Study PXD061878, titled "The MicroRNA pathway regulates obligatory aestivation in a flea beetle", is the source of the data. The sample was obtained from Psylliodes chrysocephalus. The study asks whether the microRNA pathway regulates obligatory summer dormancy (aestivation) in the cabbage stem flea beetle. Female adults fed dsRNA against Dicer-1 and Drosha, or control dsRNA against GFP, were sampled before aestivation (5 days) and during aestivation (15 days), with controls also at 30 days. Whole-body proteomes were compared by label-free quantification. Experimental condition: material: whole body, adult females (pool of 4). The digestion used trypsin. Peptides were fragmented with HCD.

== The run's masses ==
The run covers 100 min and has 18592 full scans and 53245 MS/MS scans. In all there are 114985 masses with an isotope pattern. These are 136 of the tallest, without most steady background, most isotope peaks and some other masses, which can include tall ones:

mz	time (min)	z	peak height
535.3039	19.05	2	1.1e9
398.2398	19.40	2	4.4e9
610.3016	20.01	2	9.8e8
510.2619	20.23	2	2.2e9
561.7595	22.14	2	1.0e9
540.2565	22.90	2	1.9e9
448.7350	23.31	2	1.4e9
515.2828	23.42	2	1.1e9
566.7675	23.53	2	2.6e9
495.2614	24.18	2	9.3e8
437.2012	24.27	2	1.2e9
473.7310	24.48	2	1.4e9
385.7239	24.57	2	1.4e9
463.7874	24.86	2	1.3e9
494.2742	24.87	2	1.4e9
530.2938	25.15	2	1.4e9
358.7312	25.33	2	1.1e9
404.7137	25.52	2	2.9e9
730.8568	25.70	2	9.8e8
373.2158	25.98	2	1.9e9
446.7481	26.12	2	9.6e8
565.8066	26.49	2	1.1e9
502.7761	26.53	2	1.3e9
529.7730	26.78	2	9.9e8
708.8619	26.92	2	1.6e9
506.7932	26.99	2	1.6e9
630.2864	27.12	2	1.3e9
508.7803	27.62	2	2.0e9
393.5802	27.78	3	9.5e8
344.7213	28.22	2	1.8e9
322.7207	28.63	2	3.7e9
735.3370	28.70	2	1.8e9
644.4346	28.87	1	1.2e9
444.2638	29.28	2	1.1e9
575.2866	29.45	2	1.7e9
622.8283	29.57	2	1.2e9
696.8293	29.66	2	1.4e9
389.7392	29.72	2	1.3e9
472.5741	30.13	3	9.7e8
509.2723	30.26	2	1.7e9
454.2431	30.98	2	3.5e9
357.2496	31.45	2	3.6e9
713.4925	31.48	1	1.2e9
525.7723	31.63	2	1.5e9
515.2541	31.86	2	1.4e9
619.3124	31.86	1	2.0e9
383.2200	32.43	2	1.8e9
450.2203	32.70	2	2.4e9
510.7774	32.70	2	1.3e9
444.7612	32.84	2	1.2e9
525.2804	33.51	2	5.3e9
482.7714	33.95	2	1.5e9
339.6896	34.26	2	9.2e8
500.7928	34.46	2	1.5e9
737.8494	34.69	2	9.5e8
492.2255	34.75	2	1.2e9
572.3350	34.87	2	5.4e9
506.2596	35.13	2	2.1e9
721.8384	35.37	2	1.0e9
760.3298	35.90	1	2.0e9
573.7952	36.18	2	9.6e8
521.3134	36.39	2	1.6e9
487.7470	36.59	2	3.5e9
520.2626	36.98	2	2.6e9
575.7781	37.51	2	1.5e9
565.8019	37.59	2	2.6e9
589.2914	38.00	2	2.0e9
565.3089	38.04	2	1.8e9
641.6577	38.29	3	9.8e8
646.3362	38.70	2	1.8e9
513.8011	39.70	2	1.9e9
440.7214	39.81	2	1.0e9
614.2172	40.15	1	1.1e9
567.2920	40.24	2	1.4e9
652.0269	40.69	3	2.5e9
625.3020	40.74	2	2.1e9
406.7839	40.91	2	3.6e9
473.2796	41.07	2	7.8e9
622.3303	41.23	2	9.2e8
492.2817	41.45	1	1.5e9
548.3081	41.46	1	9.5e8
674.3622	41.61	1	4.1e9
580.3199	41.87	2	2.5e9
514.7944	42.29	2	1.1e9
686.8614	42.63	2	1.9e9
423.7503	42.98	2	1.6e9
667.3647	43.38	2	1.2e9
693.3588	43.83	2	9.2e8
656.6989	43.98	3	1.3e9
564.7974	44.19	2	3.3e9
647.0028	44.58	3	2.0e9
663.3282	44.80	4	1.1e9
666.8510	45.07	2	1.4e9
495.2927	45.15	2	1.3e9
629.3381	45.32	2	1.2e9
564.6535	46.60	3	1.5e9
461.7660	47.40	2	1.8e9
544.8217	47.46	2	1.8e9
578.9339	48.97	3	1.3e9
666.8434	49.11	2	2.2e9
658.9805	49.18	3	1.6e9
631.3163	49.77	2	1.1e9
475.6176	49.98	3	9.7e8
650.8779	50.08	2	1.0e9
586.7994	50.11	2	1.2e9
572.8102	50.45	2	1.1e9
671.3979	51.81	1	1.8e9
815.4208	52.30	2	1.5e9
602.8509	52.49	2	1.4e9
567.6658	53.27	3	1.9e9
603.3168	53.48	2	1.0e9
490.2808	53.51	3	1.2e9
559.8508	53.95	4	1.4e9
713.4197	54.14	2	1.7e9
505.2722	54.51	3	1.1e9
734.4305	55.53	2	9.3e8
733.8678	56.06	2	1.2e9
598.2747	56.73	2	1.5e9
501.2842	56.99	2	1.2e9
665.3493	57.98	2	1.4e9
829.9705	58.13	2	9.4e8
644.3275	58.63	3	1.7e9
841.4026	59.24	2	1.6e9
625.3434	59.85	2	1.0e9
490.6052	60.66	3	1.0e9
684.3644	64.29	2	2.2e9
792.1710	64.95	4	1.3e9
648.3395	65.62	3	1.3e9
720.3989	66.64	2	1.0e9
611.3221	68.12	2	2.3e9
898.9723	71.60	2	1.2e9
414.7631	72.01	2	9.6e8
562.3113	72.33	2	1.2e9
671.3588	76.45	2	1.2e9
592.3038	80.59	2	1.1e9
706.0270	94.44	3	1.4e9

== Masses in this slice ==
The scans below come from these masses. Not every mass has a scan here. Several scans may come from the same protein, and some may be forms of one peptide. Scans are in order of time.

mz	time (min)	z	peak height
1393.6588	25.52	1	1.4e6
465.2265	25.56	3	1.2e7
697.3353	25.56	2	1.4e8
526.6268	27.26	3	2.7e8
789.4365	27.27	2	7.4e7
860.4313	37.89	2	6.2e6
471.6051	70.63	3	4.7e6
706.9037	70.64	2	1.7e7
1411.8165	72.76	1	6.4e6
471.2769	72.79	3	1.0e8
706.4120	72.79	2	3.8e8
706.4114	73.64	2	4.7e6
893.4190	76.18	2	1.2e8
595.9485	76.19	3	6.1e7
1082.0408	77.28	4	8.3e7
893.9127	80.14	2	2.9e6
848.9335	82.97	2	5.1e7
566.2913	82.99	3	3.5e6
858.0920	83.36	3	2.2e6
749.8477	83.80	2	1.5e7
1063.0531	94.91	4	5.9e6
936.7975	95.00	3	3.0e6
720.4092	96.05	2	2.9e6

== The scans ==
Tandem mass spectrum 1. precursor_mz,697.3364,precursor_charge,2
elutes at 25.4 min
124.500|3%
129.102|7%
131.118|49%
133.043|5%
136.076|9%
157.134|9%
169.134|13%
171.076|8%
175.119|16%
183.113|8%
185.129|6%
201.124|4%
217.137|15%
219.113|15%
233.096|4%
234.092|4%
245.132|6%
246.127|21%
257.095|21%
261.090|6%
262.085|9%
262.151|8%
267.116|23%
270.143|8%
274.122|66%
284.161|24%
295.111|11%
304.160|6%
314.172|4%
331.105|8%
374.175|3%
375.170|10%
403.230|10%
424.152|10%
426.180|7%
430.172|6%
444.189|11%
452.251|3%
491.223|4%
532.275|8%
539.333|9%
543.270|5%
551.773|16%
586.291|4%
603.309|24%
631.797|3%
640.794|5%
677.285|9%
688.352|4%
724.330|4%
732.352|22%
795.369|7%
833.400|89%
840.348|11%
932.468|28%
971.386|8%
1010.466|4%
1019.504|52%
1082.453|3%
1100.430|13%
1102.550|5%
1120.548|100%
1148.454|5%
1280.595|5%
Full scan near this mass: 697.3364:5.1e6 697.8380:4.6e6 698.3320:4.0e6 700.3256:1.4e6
Marked peaks: 1120.548: y(10); 833.400: y(7); 274.122: b(2); 1019.504: y(9); 932.468: y(8); 603.309: y(5); 732.352: y(6); 246.127: a(2); 551.773: y(10)-18^2+; 175.119: y(1); 444.189: b(4)-18; 403.230: y(3); 375.170: b(3); 262.085: internal-C[+57.0215]T; 183.113: internal-VT-18; 532.275: y(4); 304.160: y(2); 640.794: y(11)^2+; 133.043: Imm-C(cam); 234.092: internal-C[+57.0215]T-28; 201.124: internal-VT
Proposed peptide: LC[+57.0215]TSVTEAEVER
Match probability: 0.99

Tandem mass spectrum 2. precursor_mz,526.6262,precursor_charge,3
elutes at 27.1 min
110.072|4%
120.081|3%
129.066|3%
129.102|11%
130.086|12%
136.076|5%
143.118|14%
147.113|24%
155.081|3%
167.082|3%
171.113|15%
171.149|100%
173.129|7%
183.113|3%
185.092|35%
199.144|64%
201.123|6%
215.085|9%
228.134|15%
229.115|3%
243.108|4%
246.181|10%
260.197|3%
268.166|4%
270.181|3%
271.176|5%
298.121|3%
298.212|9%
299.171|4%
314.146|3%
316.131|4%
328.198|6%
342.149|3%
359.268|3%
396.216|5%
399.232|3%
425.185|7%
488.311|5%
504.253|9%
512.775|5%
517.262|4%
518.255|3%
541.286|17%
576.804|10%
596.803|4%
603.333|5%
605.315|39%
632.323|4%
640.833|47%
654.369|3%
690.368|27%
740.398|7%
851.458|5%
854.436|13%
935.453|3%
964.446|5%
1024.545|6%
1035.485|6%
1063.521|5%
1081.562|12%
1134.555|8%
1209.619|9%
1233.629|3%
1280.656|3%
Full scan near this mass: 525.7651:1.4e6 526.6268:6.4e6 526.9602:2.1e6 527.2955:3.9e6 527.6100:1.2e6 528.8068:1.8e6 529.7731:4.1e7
Marked peaks: 171.149: a(2); 199.144: b(2); 640.833: y(13)^2+; 605.315: y(12)^2+; 690.368: y(14)^2+; 147.113: y(1); 541.286: y(10)^2+; 171.113: internal-VA; 228.134: internal-IN; 143.118: internal-VA-28; 854.436: y(7); 130.086: y(1)-17; 1081.562: y(10); 129.102: y(1)-18; 576.804: y(11)^2+; 246.181: y(2); 298.212: b(3); 1209.619: y(12); 740.398: y(6); 1024.545: y(9); 603.333: y(5); 512.775: y(9)^2+; 488.311: y(4); 299.171: internal-VAGA; 110.072: Imm-H; 243.108: internal-GAGG; 632.323: y(13)-17^2+; 596.803: y(12)-17^2+; 359.268: y(3); 1280.656: y(13); 270.181: internal-VVA; 129.066: internal-AG
Proposed peptide: VVVAGAGGINHDELVK
Match probability: 0.99

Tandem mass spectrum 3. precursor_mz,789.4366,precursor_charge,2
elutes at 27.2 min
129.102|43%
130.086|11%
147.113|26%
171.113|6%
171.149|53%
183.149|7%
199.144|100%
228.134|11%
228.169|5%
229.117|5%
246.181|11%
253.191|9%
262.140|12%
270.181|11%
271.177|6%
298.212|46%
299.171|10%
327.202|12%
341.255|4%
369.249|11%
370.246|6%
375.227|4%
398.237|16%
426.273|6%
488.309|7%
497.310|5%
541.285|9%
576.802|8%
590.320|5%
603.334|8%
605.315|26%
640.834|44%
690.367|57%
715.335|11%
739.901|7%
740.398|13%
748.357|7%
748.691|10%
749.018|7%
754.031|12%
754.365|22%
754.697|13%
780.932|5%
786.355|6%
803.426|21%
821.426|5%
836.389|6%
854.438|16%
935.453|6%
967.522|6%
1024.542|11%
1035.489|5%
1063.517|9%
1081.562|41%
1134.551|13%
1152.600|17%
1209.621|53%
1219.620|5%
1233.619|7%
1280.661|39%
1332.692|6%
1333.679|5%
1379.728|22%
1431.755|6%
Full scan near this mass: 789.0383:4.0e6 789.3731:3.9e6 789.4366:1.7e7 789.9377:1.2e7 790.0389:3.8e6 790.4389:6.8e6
Same neutral mass as scan 2, in a different charge state and at about the same time. Shared peaks include that scan's y(10), y(10)^2+, y(11)^2+, y(12), y(12)^2+, y(13), y(13)^2+ and y(14)^2+.
Marked peaks: 199.144: b(2); 690.367: y(14)^2+; 1209.621: y(12); 171.149: a(2); 298.212: b(3); 640.834: y(13)^2+; 129.102: y(1)-18; 1081.562: y(10); 1280.661: y(13); 605.315: y(12)^2+; 147.113: y(1); 1379.728: y(14); 1152.600: y(11); 854.438: y(7); 740.398: y(6); 327.202: internal-VVAG; 130.086: y(1)-17; 1024.542: y(9); 246.181: y(2); 369.249: b(4); 228.134: internal-IN; 270.181: internal-VVA; 299.171: internal-VAGA; 541.285: y(10)^2+; 603.334: y(5); 576.802: y(11)^2+; 488.309: y(4); 739.901: y(15)^2+; 171.113: internal-VA; 1431.755: b(15); 426.273: b(5); 1332.692: b(14); 967.522: y(8); 228.169: y(2)-18; 497.310: b(6); 341.255: y(3)-18
Proposed peptide: VVVAGAGGINHDELVK
Match probability: 0.99

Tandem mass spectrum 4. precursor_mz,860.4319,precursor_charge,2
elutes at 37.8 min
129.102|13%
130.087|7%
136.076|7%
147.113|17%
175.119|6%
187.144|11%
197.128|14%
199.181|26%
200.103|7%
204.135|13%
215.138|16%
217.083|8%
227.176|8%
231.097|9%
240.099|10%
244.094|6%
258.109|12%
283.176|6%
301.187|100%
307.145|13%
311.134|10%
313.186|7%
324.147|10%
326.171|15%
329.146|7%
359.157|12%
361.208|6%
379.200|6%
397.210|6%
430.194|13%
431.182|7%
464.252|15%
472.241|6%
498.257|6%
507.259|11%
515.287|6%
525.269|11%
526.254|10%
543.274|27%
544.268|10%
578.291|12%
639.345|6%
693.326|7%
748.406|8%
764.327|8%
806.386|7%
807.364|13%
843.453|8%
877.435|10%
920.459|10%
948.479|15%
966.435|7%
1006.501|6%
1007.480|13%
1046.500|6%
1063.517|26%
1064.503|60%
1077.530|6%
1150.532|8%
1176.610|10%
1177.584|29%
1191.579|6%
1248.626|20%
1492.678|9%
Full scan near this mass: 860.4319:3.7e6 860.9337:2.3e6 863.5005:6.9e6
Marked peaks: 301.187: y(3); 1064.503: y(10); 1177.584: y(11); 543.274: b(5); 1248.626: y(12); 147.113: y(1); 215.138: b(2); 326.171: b(3)-18; 464.252: y(4); 197.128: b(2)-18; 430.194: internal-TEQA; 129.102: y(1)-18; 1007.480: y(9); 807.364: y(7); 204.135: y(2); 359.157: internal-TEQ; 578.291: y(5); 258.109: internal-EQ; 187.144: a(2); 525.269: b(5)-18; 526.254: b(5)-17; 240.099: internal-EQ-18; 920.459: y(8); 311.134: internal-EQA-18; 231.097: internal-TE; 693.326: y(6); 329.146: internal-EQA; 136.076: Imm-Y; 130.087: y(1)-17; 313.186: internal-QAL; 200.103: internal-QA; 1046.500: y(10)-18; 639.345: b(6)-17; 283.176: y(3)-18; 515.287: a(5); 472.241: b(4)
Proposed peptide: LTEQALGSLNN[+0.9840]NYPGK
Match probability: 0.90
Other candidates: LTEQALGSLNNN[+0.9840]YPGK, probability 0.05

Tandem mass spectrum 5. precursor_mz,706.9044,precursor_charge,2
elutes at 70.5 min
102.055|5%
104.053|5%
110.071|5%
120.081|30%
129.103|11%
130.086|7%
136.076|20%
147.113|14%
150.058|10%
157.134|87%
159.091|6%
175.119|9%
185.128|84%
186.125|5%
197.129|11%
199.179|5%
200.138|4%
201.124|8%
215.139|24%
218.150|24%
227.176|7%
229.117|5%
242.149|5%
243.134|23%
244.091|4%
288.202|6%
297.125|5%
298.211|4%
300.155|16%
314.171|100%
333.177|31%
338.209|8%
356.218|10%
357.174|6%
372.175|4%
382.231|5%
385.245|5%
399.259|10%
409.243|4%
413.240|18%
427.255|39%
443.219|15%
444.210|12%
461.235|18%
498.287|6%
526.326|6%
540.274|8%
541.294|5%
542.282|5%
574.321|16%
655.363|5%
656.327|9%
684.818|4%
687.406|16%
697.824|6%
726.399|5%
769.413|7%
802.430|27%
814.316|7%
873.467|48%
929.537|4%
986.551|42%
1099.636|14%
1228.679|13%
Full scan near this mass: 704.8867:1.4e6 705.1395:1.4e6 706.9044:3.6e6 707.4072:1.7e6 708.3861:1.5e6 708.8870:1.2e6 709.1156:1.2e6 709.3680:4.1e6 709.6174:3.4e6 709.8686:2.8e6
Marked peaks: 314.171: b(3); 157.134: a(2); 185.128: b(2); 873.467: y(8); 986.551: y(9); 427.255: b(4); 333.177: y(3); 802.430: y(7); 215.139: internal-IE-28; 218.150: y(2); 243.134: internal-IE; 461.235: y(4); 413.240: internal-ILAD; 687.406: y(6); 574.321: y(5); 300.155: internal-LAD; 1099.636: y(10); 147.113: y(1); 1228.679: y(11); 444.210: y(4)-17; 129.103: y(1)-18; 399.259: a(4); 356.218: internal-IEI; 201.124: y(2)-17; 338.209: internal-IEI-18; 227.176: internal-IL; 130.086: y(1)-17; 357.174: internal-IQN[+0.9840]; 199.179: internal-IL-28; 242.149: internal-IQ; 102.055: Imm-E; 229.117: internal-DI; 726.399: b(7); 409.243: b(4)-18; 244.091: internal-QN[+0.9840]; 200.138: y(2)-18; 298.211: internal-ILA
Proposed peptide: AIEILADIIQN[+0.9840]AK
Match probability: 0.99

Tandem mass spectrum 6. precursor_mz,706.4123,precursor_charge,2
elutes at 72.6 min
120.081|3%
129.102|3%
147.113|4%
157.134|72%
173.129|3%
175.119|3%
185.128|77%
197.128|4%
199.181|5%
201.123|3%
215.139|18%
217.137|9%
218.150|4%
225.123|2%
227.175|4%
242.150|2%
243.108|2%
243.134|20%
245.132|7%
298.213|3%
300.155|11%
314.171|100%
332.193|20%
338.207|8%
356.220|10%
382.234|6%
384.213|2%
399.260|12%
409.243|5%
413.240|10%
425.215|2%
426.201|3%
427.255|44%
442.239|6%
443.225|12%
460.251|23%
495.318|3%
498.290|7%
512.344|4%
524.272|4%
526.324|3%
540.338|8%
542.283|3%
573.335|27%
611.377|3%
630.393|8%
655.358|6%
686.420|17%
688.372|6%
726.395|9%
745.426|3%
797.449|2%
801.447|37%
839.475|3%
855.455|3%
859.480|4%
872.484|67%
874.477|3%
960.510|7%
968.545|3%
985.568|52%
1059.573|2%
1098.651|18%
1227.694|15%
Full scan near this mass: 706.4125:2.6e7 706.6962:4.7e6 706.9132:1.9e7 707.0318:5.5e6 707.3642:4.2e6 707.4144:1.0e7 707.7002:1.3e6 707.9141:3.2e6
Against scan 5, this peptide measures about 0.98 Da lighter. The peaks in common include scan 5's b(2), b(3), b(4), y(1) and y(2). Shifted by that mass: that scan's y(3) to 332.193, y(4) to 460.251, y(5) to 573.335, y(6) to 686.420, y(7) to 801.447.
Marked peaks: 314.171: b(3); 185.128: b(2); 157.134: a(2); 872.484: y(8); 985.568: y(9); 427.255: b(4); 801.447: y(7); 573.335: y(5); 460.251: y(4); 243.134: internal-IE; 332.193: y(3); 1098.651: y(10); 215.139: internal-IE-28; 686.420: y(6); 1227.694: y(11); 443.225: y(4)-17; 399.260: a(4); 300.155: internal-LAD; 356.220: internal-IEI; 413.240: internal-ILAD; 338.207: internal-IEI-18; 540.338: b(5); 442.239: y(4)-18; 199.181: internal-IL-28; 409.243: b(4)-18; 147.113: y(1); 227.175: internal-IL; 218.150: y(2); 512.344: a(5); 298.213: internal-ILA; 129.102: y(1)-18; 201.123: y(2)-17; 611.377: b(6); 968.545: y(9)-17; 855.455: y(8)-17; 243.108: internal-QN; 242.150: internal-IQ; 225.123: internal-IE-18
Proposed peptide: AIEILADIIQNAK
Match probability: 0.99

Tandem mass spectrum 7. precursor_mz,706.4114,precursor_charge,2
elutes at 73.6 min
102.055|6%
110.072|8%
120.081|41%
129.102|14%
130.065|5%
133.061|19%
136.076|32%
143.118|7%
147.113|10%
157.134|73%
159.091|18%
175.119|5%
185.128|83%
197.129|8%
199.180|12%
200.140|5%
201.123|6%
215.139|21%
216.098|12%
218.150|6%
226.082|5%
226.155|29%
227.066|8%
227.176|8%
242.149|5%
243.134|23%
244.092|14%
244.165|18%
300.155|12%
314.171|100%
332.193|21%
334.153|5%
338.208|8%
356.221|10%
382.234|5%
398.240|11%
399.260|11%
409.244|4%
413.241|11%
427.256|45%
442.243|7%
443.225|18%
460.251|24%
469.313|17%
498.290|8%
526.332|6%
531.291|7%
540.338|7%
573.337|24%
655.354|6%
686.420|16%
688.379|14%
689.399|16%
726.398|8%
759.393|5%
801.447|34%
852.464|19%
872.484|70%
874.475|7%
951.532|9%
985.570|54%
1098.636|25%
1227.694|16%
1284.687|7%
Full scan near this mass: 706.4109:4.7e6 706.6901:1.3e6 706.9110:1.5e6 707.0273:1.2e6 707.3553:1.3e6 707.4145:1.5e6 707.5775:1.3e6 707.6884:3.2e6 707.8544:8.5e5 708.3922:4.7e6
The same precursor as scan 6. The peaks in common include that scan's y(3), y(4), y(5), y(6), y(7), y(8), y(9) and y(11).
Marked peaks: 314.171: b(3); 185.128: b(2); 157.134: a(2); 872.484: y(8); 985.570: y(9); 427.256: b(4); 801.447: y(7); 460.251: y(4); 573.337: y(5); 243.134: internal-IE; 215.139: internal-IE-28; 332.193: y(3); 443.225: y(4)-17; 686.420: y(6); 1227.694: y(11); 129.102: y(1)-18; 199.180: internal-IL-28; 300.155: internal-LAD; 399.260: a(4); 413.241: internal-ILAD; 147.113: y(1); 227.176: internal-IL; 726.398: b(7); 540.338: b(5); 442.243: y(4)-18; 102.055: Imm-E; 218.150: y(2); 201.123: y(2)-17; 200.140: y(2)-18; 242.149: internal-IQ; 409.244: b(4)-18
Proposed peptide: AIEILADIIQNAK
Match probability: 0.99

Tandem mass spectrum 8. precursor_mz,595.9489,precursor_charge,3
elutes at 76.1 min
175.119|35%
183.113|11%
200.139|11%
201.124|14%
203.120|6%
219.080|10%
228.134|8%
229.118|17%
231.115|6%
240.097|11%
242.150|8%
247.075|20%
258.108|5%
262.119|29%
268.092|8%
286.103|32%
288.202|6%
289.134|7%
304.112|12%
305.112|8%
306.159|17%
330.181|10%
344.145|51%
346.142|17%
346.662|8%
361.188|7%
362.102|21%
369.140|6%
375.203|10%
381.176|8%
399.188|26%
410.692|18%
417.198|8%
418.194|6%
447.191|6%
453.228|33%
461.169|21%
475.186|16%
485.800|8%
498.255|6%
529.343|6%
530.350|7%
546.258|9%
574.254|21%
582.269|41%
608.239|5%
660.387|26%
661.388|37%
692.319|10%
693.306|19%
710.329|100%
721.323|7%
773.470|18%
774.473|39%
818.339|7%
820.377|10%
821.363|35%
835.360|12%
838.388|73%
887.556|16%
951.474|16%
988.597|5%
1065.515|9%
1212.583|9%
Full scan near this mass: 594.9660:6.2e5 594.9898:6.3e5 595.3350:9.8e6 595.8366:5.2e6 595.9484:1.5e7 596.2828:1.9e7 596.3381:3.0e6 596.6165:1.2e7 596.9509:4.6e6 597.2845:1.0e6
Marked peaks: 710.329: y(5); 838.388: y(6); 344.145: b(3); 582.269: y(4); 821.363: y(6)-17; 175.119: y(1); 453.228: y(3); 262.119: internal-FN; 461.169: internal-DDMV; 574.254: b(5); 362.102: internal-DDM; 247.075: internal-DM; 693.306: y(5)-17; 410.692: y(6)-18^2+; 346.142: internal-DMV; 229.118: b(2); 306.159: y(2); 475.186: b(4); 951.474: y(7); 201.124: a(2); 835.360: b(7); 200.139: internal-NI-28; 240.097: internal-QE-18; 820.377: y(6)-18; 692.319: y(5)-18; 219.080: internal-DM-28; 375.203: internal-FNI; 1065.515: y(8); 546.258: a(5); 1212.583: y(9); 242.150: internal-IQ; 346.662: y(5)-18^2+; 228.134: internal-NI; 721.323: b(6); 818.339: b(7)-17; 361.188: internal-VFN; 289.134: y(2)-17; 447.191: a(4); 203.120: internal-MV-28; 231.115: internal-MV; 258.108: internal-QE
Proposed peptide: LDDMVFNIQQEFMR
Match probability: 0.99

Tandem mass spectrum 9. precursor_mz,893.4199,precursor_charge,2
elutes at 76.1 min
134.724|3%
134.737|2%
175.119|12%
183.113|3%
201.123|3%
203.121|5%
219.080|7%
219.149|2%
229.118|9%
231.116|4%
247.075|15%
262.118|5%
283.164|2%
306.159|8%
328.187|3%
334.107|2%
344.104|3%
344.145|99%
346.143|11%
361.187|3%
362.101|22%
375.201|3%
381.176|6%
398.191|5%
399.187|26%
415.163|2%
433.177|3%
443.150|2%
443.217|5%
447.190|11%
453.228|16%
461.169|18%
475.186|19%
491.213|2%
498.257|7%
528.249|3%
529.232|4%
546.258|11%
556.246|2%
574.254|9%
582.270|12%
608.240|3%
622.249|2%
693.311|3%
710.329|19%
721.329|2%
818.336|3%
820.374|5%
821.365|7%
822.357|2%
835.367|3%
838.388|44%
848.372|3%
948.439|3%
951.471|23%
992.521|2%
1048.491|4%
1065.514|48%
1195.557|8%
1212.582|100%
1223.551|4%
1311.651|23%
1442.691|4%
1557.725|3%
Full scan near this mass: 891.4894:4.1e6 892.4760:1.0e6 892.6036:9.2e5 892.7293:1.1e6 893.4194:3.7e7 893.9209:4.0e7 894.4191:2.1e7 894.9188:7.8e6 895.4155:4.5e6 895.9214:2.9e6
Same neutral mass as scan 8, in a different charge state and at about the same time. The peaks in common include scan 8's y(2), y(3), y(4), y(5), y(6), y(7), y(8) and y(9).
Marked peaks: 1212.582: y(9); 344.145: b(3); 1065.514: y(8); 838.388: y(6); 1311.651: y(10); 951.471: y(7); 362.101: internal-DDM; 710.329: y(5); 475.186: b(4); 461.169: internal-DDMV; 453.228: y(3); 247.075: internal-DM; 582.270: y(4); 175.119: y(1); 447.190: a(4); 346.143: internal-DMV; 546.258: a(5); 229.118: b(2); 574.254: b(5); 306.159: y(2); 1195.557: y(9)-17; 219.080: internal-DM-28; 821.365: y(6)-17; 820.374: y(6)-18; 203.121: internal-MV-28; 262.118: internal-FN; 231.116: internal-MV; 1048.491: y(8)-17; 1442.691: y(11); 201.123: a(2); 375.201: internal-FNI; 818.336: b(7)-17; 835.367: b(7); 361.187: internal-VFN; 1557.725: y(12); 721.329: b(6); 556.246: b(5)-18
Proposed peptide: LDDMVFNIQQEFMR
Match probability: 0.99

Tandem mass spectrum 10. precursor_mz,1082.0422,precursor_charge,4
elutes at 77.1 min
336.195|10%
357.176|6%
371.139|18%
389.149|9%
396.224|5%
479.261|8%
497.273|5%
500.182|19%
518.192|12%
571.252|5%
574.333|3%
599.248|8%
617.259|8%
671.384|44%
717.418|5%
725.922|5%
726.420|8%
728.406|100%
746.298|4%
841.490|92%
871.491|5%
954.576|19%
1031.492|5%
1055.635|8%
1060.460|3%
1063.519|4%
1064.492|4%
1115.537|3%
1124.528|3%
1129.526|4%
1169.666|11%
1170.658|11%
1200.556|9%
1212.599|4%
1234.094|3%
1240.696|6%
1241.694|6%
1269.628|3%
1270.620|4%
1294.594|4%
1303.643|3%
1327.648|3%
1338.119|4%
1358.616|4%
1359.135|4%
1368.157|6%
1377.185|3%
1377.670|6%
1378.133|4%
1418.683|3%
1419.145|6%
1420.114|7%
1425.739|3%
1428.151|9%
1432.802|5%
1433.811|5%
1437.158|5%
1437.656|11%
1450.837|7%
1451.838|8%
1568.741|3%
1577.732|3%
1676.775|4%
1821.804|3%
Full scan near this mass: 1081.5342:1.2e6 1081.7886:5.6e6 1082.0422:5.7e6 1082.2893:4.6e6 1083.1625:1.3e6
Marked peaks: 728.406: y(7); 841.490: y(8); 671.384: y(6); 500.182: b(4)-18; 954.576: y(9); 371.139: b(3)-18; 518.192: b(4); 1169.666: y(11); 1437.656: b(25)^2+ 13C; 336.195: y(6)^2+; 1428.151: b(25)-18^2+; 389.149: b(3); 617.259: b(5); 726.420: y(14)^2+ 13C; 599.248: b(5)-18; 1451.838: y(14) 13C; 1450.837: y(14); 1241.694: y(12) 13C; 1240.696: y(12); 357.176: internal-QEV; 725.922: y(14)^2+; 396.224: internal-PLAN; 1437.158: b(25)^2+; 1433.811: y(14)-17; 497.273: internal-PLANT; 746.298: b(6); 1676.775: b(30)-17^2+; 1060.460: b(9); 1568.741: b(28)-18^2+; 574.333: y(5); 1577.732: b(28)^2+
Proposed peptide: EMQEVESNLQEVVFDHLHSTAYQGTPLANTILGPTANIR isolated at M+2
Match probability: 0.85

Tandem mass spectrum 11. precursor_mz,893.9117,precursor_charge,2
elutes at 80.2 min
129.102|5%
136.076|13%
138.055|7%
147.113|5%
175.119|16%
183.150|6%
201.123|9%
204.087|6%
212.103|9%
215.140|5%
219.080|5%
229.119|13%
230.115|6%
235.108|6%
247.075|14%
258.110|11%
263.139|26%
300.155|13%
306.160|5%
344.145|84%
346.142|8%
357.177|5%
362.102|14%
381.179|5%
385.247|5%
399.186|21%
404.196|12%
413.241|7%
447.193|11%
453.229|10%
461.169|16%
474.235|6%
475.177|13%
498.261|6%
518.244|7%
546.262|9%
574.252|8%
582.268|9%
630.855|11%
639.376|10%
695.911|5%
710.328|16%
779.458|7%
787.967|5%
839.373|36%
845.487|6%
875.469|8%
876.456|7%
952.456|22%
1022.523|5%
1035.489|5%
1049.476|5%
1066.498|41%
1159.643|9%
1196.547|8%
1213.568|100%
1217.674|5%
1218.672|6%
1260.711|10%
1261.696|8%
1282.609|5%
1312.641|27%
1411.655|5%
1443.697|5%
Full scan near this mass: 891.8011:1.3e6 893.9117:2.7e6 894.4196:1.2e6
Relative to scan 9, the neutral mass is about 0.98 Da heavier. Recurring here: scan 9's b(2), b(3), b(5), y(1), y(2), y(3), y(4) and y(5). Shifted by that mass: scan 9's y(6) to 839.373, y(7) to 952.456, y(8) to 1066.498, y(9) to 1213.568, y(10) to 1312.641.
Marked peaks: 1213.568: y(9); 344.145: b(3); 1066.498: y(8); 839.373: y(6); 1312.641: y(10); 952.456: y(7); 461.169: internal-DDMV; 710.328: y(5); 175.119: y(1); 362.102: internal-DDM; 247.075: internal-DM; 229.119: b(2); 258.110: internal-Q[+0.9840]Q; 453.229: y(3); 546.262: a(5); 201.123: a(2); 582.268: y(4); 574.252: b(5); 1196.547: y(9)-17; 346.142: internal-DMV; 230.115: internal-Q[+0.9840]Q-28; 219.080: internal-DM-28; 357.177: internal-NIQ[+0.9840]; 306.160: y(2); 1049.476: y(8)-17
Proposed peptide: LDDMVFNIQ[+0.9840]QEFMR
Match probability: 0.98

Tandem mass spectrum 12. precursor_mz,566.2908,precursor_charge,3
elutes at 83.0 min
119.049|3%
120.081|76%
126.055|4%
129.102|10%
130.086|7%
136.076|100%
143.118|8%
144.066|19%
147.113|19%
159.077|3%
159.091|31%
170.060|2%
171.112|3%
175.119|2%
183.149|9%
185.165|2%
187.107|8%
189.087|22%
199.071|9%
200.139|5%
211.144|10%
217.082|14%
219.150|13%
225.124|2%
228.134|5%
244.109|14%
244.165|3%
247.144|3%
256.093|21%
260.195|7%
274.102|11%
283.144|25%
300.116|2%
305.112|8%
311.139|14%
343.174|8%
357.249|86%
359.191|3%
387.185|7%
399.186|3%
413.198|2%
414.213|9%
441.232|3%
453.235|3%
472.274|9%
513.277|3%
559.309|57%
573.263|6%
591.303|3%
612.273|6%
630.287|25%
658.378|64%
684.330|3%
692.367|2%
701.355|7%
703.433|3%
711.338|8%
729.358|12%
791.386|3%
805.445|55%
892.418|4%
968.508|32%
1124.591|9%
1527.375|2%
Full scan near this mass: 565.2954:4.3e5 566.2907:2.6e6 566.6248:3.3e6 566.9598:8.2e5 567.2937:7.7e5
Marked peaks: 136.076: Imm-Y; 357.249: y(3); 120.081: Imm-F; 658.378: y(6); 559.309: y(5); 805.445: y(7); 968.508: y(8); 159.091: Imm-W; 630.287: b(6); 283.144: internal-YF-28; 189.087: a(2); 256.093: b(3)-18; 147.113: y(1); 217.082: b(2); 244.109: internal-WG; 311.139: internal-YF; 219.150: internal-FV-28; 729.358: b(7); 274.102: b(3); 129.102: y(1)-18; 211.144: internal-PL; 183.149: internal-PL-28; 472.274: y(4); 1124.591: y(10); 414.213: internal-GLWG; 199.071: b(2)-18; 187.107: internal-VS; 143.118: internal-GL-28; 343.174: internal-WGV; 711.338: b(7)-18; 130.086: y(1)-17; 701.355: a(7); 387.185: b(4); 260.195: y(2); 573.263: b(5); 612.273: b(6)-18; 892.418: b(8); 359.191: a(4); 171.112: internal-GL; 399.186: internal-VSDP; 159.077: internal-TG; 247.144: internal-FV; 300.116: internal-SDP
Proposed peptide: DTGLWGVYFVSDPLK
Match probability: 0.99

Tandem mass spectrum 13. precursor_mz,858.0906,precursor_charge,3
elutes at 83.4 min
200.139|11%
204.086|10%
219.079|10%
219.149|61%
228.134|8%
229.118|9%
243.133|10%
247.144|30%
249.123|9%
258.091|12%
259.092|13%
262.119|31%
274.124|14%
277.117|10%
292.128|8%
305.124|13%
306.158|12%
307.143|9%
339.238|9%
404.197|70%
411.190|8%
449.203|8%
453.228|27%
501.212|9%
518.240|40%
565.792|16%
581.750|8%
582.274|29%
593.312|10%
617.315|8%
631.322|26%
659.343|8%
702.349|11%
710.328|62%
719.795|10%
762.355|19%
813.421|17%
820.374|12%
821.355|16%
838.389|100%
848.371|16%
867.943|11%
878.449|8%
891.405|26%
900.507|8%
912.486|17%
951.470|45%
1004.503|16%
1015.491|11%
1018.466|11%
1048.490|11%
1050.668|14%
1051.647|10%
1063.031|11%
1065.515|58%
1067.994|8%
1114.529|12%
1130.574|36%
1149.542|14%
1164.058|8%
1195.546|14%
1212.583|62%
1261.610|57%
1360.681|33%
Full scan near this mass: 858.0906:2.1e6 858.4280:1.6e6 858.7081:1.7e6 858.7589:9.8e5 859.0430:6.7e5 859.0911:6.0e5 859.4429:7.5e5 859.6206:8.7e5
Against scan 9, this peptide measures about 786.42 Da heavier. Shared peaks include that scan's y(2), y(3), y(4), y(5), y(6), y(7), y(8) and y(9). Shifted by that mass: that scan's b(3) to 1130.574 (b(10) here), b(4) to 1261.610 (b(11) here), b(5) to 1360.681 (b(12) here).
Marked peaks: 838.389: y(6); 710.328: y(5); 1212.583: y(9); 219.149: a(2); 1065.515: y(8); 1261.610: b(11); 951.470: y(7); 1130.574: b(10); 1360.681: b(12); 262.119: internal-FN; 247.144: b(2); 582.274: y(4); 453.228: y(3); 565.792: b(10)^2+; 821.355: y(6)-17; 1195.546: y(9)-17; 306.158: y(2); 820.374: y(6)-18; 867.943: b(15)^2+; 1048.490: y(8)-17; 200.139: internal-NI-28; 277.117: internal-EF; 229.118: internal-LD; 339.238: internal-PLK; 249.123: internal-EF-28; 449.203: b(4); 228.134: internal-NI; 659.343: b(6)
Proposed peptide: FVSDPLKLDDMVFNIQQEFMR
Match probability: 0.99

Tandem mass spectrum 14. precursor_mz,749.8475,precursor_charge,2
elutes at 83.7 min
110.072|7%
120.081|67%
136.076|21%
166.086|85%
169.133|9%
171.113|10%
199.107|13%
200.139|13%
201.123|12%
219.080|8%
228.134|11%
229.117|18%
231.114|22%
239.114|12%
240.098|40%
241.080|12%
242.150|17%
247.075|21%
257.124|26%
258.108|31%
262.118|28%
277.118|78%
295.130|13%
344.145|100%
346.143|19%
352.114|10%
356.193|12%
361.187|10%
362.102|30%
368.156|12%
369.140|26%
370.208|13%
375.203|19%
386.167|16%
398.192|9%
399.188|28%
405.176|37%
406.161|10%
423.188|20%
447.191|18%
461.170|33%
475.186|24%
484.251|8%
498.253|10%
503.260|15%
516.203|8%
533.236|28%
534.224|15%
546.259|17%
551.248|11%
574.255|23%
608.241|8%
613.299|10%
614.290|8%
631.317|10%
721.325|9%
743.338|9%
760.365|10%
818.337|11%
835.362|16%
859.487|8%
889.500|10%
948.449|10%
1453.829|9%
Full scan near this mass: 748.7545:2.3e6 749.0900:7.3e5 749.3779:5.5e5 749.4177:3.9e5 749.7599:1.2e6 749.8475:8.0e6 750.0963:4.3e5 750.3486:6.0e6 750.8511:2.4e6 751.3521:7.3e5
Compared with scan 8, the neutral mass is about 287.14 Da lighter. The peaks in common include scan 8's b(2), b(3), b(4), b(5), b(6) and b(7). Shifted by that mass: that scan's y(3) to 166.086 (y(1) here), y(4) to 295.130 (y(2) here), y(5) to 423.188 (y(3) here), y(6) to 551.248 (y(4) here).
Marked peaks: 344.145: b(3); 166.086: y(1); 277.118: y(2)-18; 120.081: Imm-F; 240.098: internal-QE-18; 405.176: y(3)-18; 461.170: internal-DDMV; 258.108: internal-QE; 362.102: internal-DDM; 533.236: y(4)-18; 262.118: internal-FN; 257.124: internal-QQ; 475.186: b(4); 574.255: b(5); 231.114: internal-MV; 247.075: internal-DM; 423.188: y(3); 375.203: internal-FNI; 346.143: internal-DMV; 447.191: a(4); 229.117: b(2); 546.259: a(5); 242.150: internal-IQ; 386.167: internal-QQE; 835.362: b(7); 503.260: internal-FNIQ; 534.224: y(4)-17; 295.130: y(2); 370.208: internal-IQQ; 200.139: internal-NI-28; 201.123: a(2); 368.156: internal-QQE-18; 356.193: internal-NIQ; 818.337: b(7)-17; 551.248: y(4); 228.134: internal-NI; 406.161: y(3)-17; 361.187: internal-VFN; 948.449: b(8); 760.365: y(6)-18; 721.325: b(6); 484.251: internal-NIQQ; 219.080: internal-DM-28
Proposed peptide: LDDMVFNIQQEF
Match probability: 0.99

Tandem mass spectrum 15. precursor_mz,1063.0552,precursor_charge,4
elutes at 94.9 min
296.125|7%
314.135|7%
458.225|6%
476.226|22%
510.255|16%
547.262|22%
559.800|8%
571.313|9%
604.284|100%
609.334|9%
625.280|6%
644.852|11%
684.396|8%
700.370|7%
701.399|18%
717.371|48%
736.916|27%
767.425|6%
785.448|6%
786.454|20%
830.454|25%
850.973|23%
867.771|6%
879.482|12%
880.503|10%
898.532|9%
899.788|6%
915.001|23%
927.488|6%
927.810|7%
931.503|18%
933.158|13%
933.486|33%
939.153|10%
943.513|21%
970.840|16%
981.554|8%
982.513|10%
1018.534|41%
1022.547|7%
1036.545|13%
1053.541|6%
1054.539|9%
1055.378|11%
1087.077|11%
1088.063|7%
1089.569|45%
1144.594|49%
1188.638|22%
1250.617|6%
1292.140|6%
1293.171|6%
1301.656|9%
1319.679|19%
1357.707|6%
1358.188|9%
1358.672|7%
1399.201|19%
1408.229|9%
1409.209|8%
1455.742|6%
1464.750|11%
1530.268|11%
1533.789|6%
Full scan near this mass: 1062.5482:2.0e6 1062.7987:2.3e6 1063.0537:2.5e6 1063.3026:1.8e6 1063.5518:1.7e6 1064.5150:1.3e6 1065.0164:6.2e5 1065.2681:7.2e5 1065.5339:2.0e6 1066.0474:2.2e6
Marked peaks: 604.284: y(5); 1144.594: b(22)^2+; 717.371: y(6); 1089.569: y(10); 1018.534: y(9); 736.916: b(14)^2+; 830.454: y(7); 850.973: b(16)^2+; 915.001: b(18)^2+; 1188.638: y(11); 547.262: y(4); 476.226: y(3); 943.513: b(19)^2+; 786.454: b(15)^2+; 1399.201: b(27)-18^2+; 1319.679: y(12); 931.503: y(8); 701.399: b(13)^2+; 1036.545: b(20)^2+; 879.482: b(17)^2+; 1087.077: b(21)^2+; 644.852: b(12)^2+; 1464.750: b(28)^2+; 1530.268: b(29)^2+; 939.153: b(27)^3+; 609.334: b(11)^2+; 1408.229: b(27)^2+; 1301.656: y(12)-18; 559.800: b(10)^2+; 314.135: internal-TDP; 296.125: internal-TDP-18; 700.370: b(6); 1053.541: b(30)^3+; 1357.707: b(26)^2+; 867.771: b(25)^3+; 1292.140: b(25)-18^2+; 1250.617: b(24)^2+; 1455.742: b(28)-18^2+
Proposed peptide: IRDDSLPLAHVALAVEGAGWTDPDTLTLMVASTLLGAWDR isolated at M+2
Match probability: 0.99

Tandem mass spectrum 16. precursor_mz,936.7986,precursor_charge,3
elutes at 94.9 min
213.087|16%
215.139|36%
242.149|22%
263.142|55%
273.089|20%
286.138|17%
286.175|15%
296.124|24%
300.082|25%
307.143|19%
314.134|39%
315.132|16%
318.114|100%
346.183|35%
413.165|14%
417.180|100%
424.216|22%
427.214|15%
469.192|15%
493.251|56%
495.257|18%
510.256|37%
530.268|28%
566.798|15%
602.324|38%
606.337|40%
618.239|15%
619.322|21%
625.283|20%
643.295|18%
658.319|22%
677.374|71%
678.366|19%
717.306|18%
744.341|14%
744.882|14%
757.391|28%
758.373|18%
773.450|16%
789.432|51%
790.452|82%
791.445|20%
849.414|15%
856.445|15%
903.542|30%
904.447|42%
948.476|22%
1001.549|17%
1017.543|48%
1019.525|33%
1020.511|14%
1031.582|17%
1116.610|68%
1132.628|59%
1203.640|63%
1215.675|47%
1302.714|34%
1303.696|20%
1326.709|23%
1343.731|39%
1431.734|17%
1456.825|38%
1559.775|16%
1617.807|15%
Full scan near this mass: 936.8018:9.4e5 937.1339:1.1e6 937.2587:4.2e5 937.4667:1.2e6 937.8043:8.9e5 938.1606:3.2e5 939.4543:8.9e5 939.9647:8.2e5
Marked peaks: 1203.640: b(12); 263.142: y(2); 314.134: internal-TDP; 602.324: b(12)^2+; 510.256: b(10)^2+; 346.183: y(3)-18; 1302.714: b(13); 1019.525: b(10); 300.082: b(3)-18; 296.124: internal-TDP-18; 948.476: b(9); 1431.734: b(14); 286.138: internal-VEG; 315.132: internal-EGAG; 849.414: b(8); 566.798: b(11)^2+; 413.165: b(4)-18; 744.882: b(15)^2+
Proposed peptide: DDSLPLAHVALAVEGAGWTDPDTLTLM
Match probability: 0.90
Probable co-eluting peptide: ELDEM[+15.9949]VNEATGPINFTQLLALFGNR [z=3] - 493.251: y(4); 606.337: y(5); 677.374: y(6); 790.452: y(7); 903.542: y(8)

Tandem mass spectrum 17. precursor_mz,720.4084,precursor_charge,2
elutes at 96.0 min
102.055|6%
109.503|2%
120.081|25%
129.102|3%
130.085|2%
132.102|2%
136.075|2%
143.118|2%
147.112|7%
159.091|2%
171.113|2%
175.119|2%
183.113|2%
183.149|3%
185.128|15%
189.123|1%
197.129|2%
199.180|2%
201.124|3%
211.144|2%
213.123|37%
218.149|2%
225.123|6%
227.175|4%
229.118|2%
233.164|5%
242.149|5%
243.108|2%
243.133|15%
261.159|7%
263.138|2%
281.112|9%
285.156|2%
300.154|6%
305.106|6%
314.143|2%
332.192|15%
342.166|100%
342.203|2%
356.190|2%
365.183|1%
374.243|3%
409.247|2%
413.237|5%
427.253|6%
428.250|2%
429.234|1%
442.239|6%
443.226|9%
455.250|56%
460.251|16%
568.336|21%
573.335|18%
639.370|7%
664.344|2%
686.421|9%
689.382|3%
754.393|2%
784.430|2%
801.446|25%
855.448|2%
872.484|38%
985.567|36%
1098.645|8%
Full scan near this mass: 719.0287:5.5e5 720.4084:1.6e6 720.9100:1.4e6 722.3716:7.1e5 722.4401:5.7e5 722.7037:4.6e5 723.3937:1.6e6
Compared with scan 6, the neutral mass is about 27.99 Da heavier. The peaks in common include that scan's y(3), y(4), y(5), y(6), y(7), y(8), y(9) and y(10). Shifted by that mass: that scan's b(2) to 213.123, b(3) to 342.166, b(4) to 455.250, b(5) to 568.336, b(6) to 639.370.
Marked peaks: 342.166: b(3); 455.250: b(4); 872.484: y(8); 213.123: b(2); 985.567: y(9); 801.446: y(7); 568.336: b(5); 573.335: y(5); 460.251: y(4); 185.128: a(2); 332.192: y(3); 243.133: internal-IE; 443.226: y(4)-17; 686.421: y(6); 1098.645: y(10); 639.370: b(6); 147.112: y(1); 102.055: Imm-E; 427.253: a(4); 225.123: internal-IE-18; 442.239: y(4)-18; 300.154: internal-LAD; 413.237: internal-ILAD; 242.149: internal-IQ; 227.175: internal-IL; 129.102: y(1)-18; 201.124: y(2)-17; 229.118: internal-DI; 754.393: b(7); 243.108: internal-QN; 218.149: y(2); 199.180: internal-IL-28; 130.085: y(1)-17; 342.203: internal-DII; 356.190: internal-IQN
Proposed peptide: [+27.9949]-AIEILADIIQNAK
Match probability: 0.90

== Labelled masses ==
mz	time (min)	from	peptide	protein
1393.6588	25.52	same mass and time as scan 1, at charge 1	LC[+57.0215]TSVTEAEVER	Mitochondrial-processing peptidase subunit beta (A0A9P0CSJ0)
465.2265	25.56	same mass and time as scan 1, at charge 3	LC[+57.0215]TSVTEAEVER	Mitochondrial-processing peptidase subunit beta (A0A9P0CSJ0)
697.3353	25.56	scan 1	LC[+57.0215]TSVTEAEVER	Mitochondrial-processing peptidase subunit beta (A0A9P0CSJ0)
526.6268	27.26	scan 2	VVVAGAGGINHDELVK	Mitochondrial-processing peptidase subunit beta (A0A9P0CSJ0)
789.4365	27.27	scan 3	VVVAGAGGINHDELVK	Mitochondrial-processing peptidase subunit beta (A0A9P0CSJ0)
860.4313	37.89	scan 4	LTEQALGSLNN[+0.9840]NYPGK (site uncertain)	Mitochondrial-processing peptidase subunit beta (A0A9P0CSJ0)
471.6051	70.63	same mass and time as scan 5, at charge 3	AIEILADIIQN[+0.9840]AK	Mitochondrial-processing peptidase subunit beta (A0A9P0CSJ0)
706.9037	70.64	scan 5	AIEILADIIQN[+0.9840]AK	Mitochondrial-processing peptidase subunit beta (A0A9P0CSJ0)
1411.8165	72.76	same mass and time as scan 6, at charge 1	AIEILADIIQNAK	Mitochondrial-processing peptidase subunit beta (A0A9P0CSJ0)
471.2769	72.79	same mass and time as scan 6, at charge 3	AIEILADIIQNAK	Mitochondrial-processing peptidase subunit beta (A0A9P0CSJ0)
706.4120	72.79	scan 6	AIEILADIIQNAK	Mitochondrial-processing peptidase subunit beta (A0A9P0CSJ0)
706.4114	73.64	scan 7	AIEILADIIQNAK	Mitochondrial-processing peptidase subunit beta (A0A9P0CSJ0)
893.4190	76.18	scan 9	LDDMVFNIQQEFMR	Mitochondrial-processing peptidase subunit beta (A0A9P0CSJ0)
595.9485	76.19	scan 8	LDDMVFNIQQEFMR	Mitochondrial-processing peptidase subunit beta (A0A9P0CSJ0)
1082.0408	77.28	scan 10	EMQEVESNLQEVVFDHLHSTAYQGTPLANTILGPTANIR isolated at M+2	Mitochondrial-processing peptidase subunit beta (A0A9P0CSJ0)
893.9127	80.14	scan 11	LDDMVFNIQ[+0.9840]QEFMR	Mitochondrial-processing peptidase subunit beta (A0A9P0CSJ0)
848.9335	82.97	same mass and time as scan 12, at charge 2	DTGLWGVYFVSDPLK	Mitochondrial-processing peptidase subunit beta (A0A9P0CSJ0)
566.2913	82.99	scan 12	DTGLWGVYFVSDPLK	Mitochondrial-processing peptidase subunit beta (A0A9P0CSJ0)
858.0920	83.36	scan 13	FVSDPLKLDDMVFNIQQEFMR	Mitochondrial-processing peptidase subunit beta (A0A9P0CSJ0)
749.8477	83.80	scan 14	LDDMVFNIQQEF	Mitochondrial-processing peptidase subunit beta (A0A9P0CSJ0)
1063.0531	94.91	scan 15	IRDDSLPLAHVALAVEGAGWTDPDTLTLMVASTLLGAWDR isolated at M+2	Mitochondrial-processing peptidase subunit beta (A0A9P0CSJ0)
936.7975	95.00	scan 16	DDSLPLAHVALAVEGAGWTDPDTLTLM	Mitochondrial-processing peptidase subunit beta (A0A9P0CSJ0)
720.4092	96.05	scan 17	[+27.9949]-AIEILADIIQNAK	Mitochondrial-processing peptidase subunit beta (A0A9P0CSJ0)

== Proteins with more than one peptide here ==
- Scans 1, 2, 3, 4, 5, 6, 7, 8, 9, 10, 11, 12, 13, 14, 15, 16 and 17: 11 peptides of Mitochondrial-processing peptidase subunit beta (PSYICH_LOCUS8300, A0A9P0CSJ0). These scans cover residues 142-154, 170-208, 228-259, 275-314 and 348-388 of its 430 residues.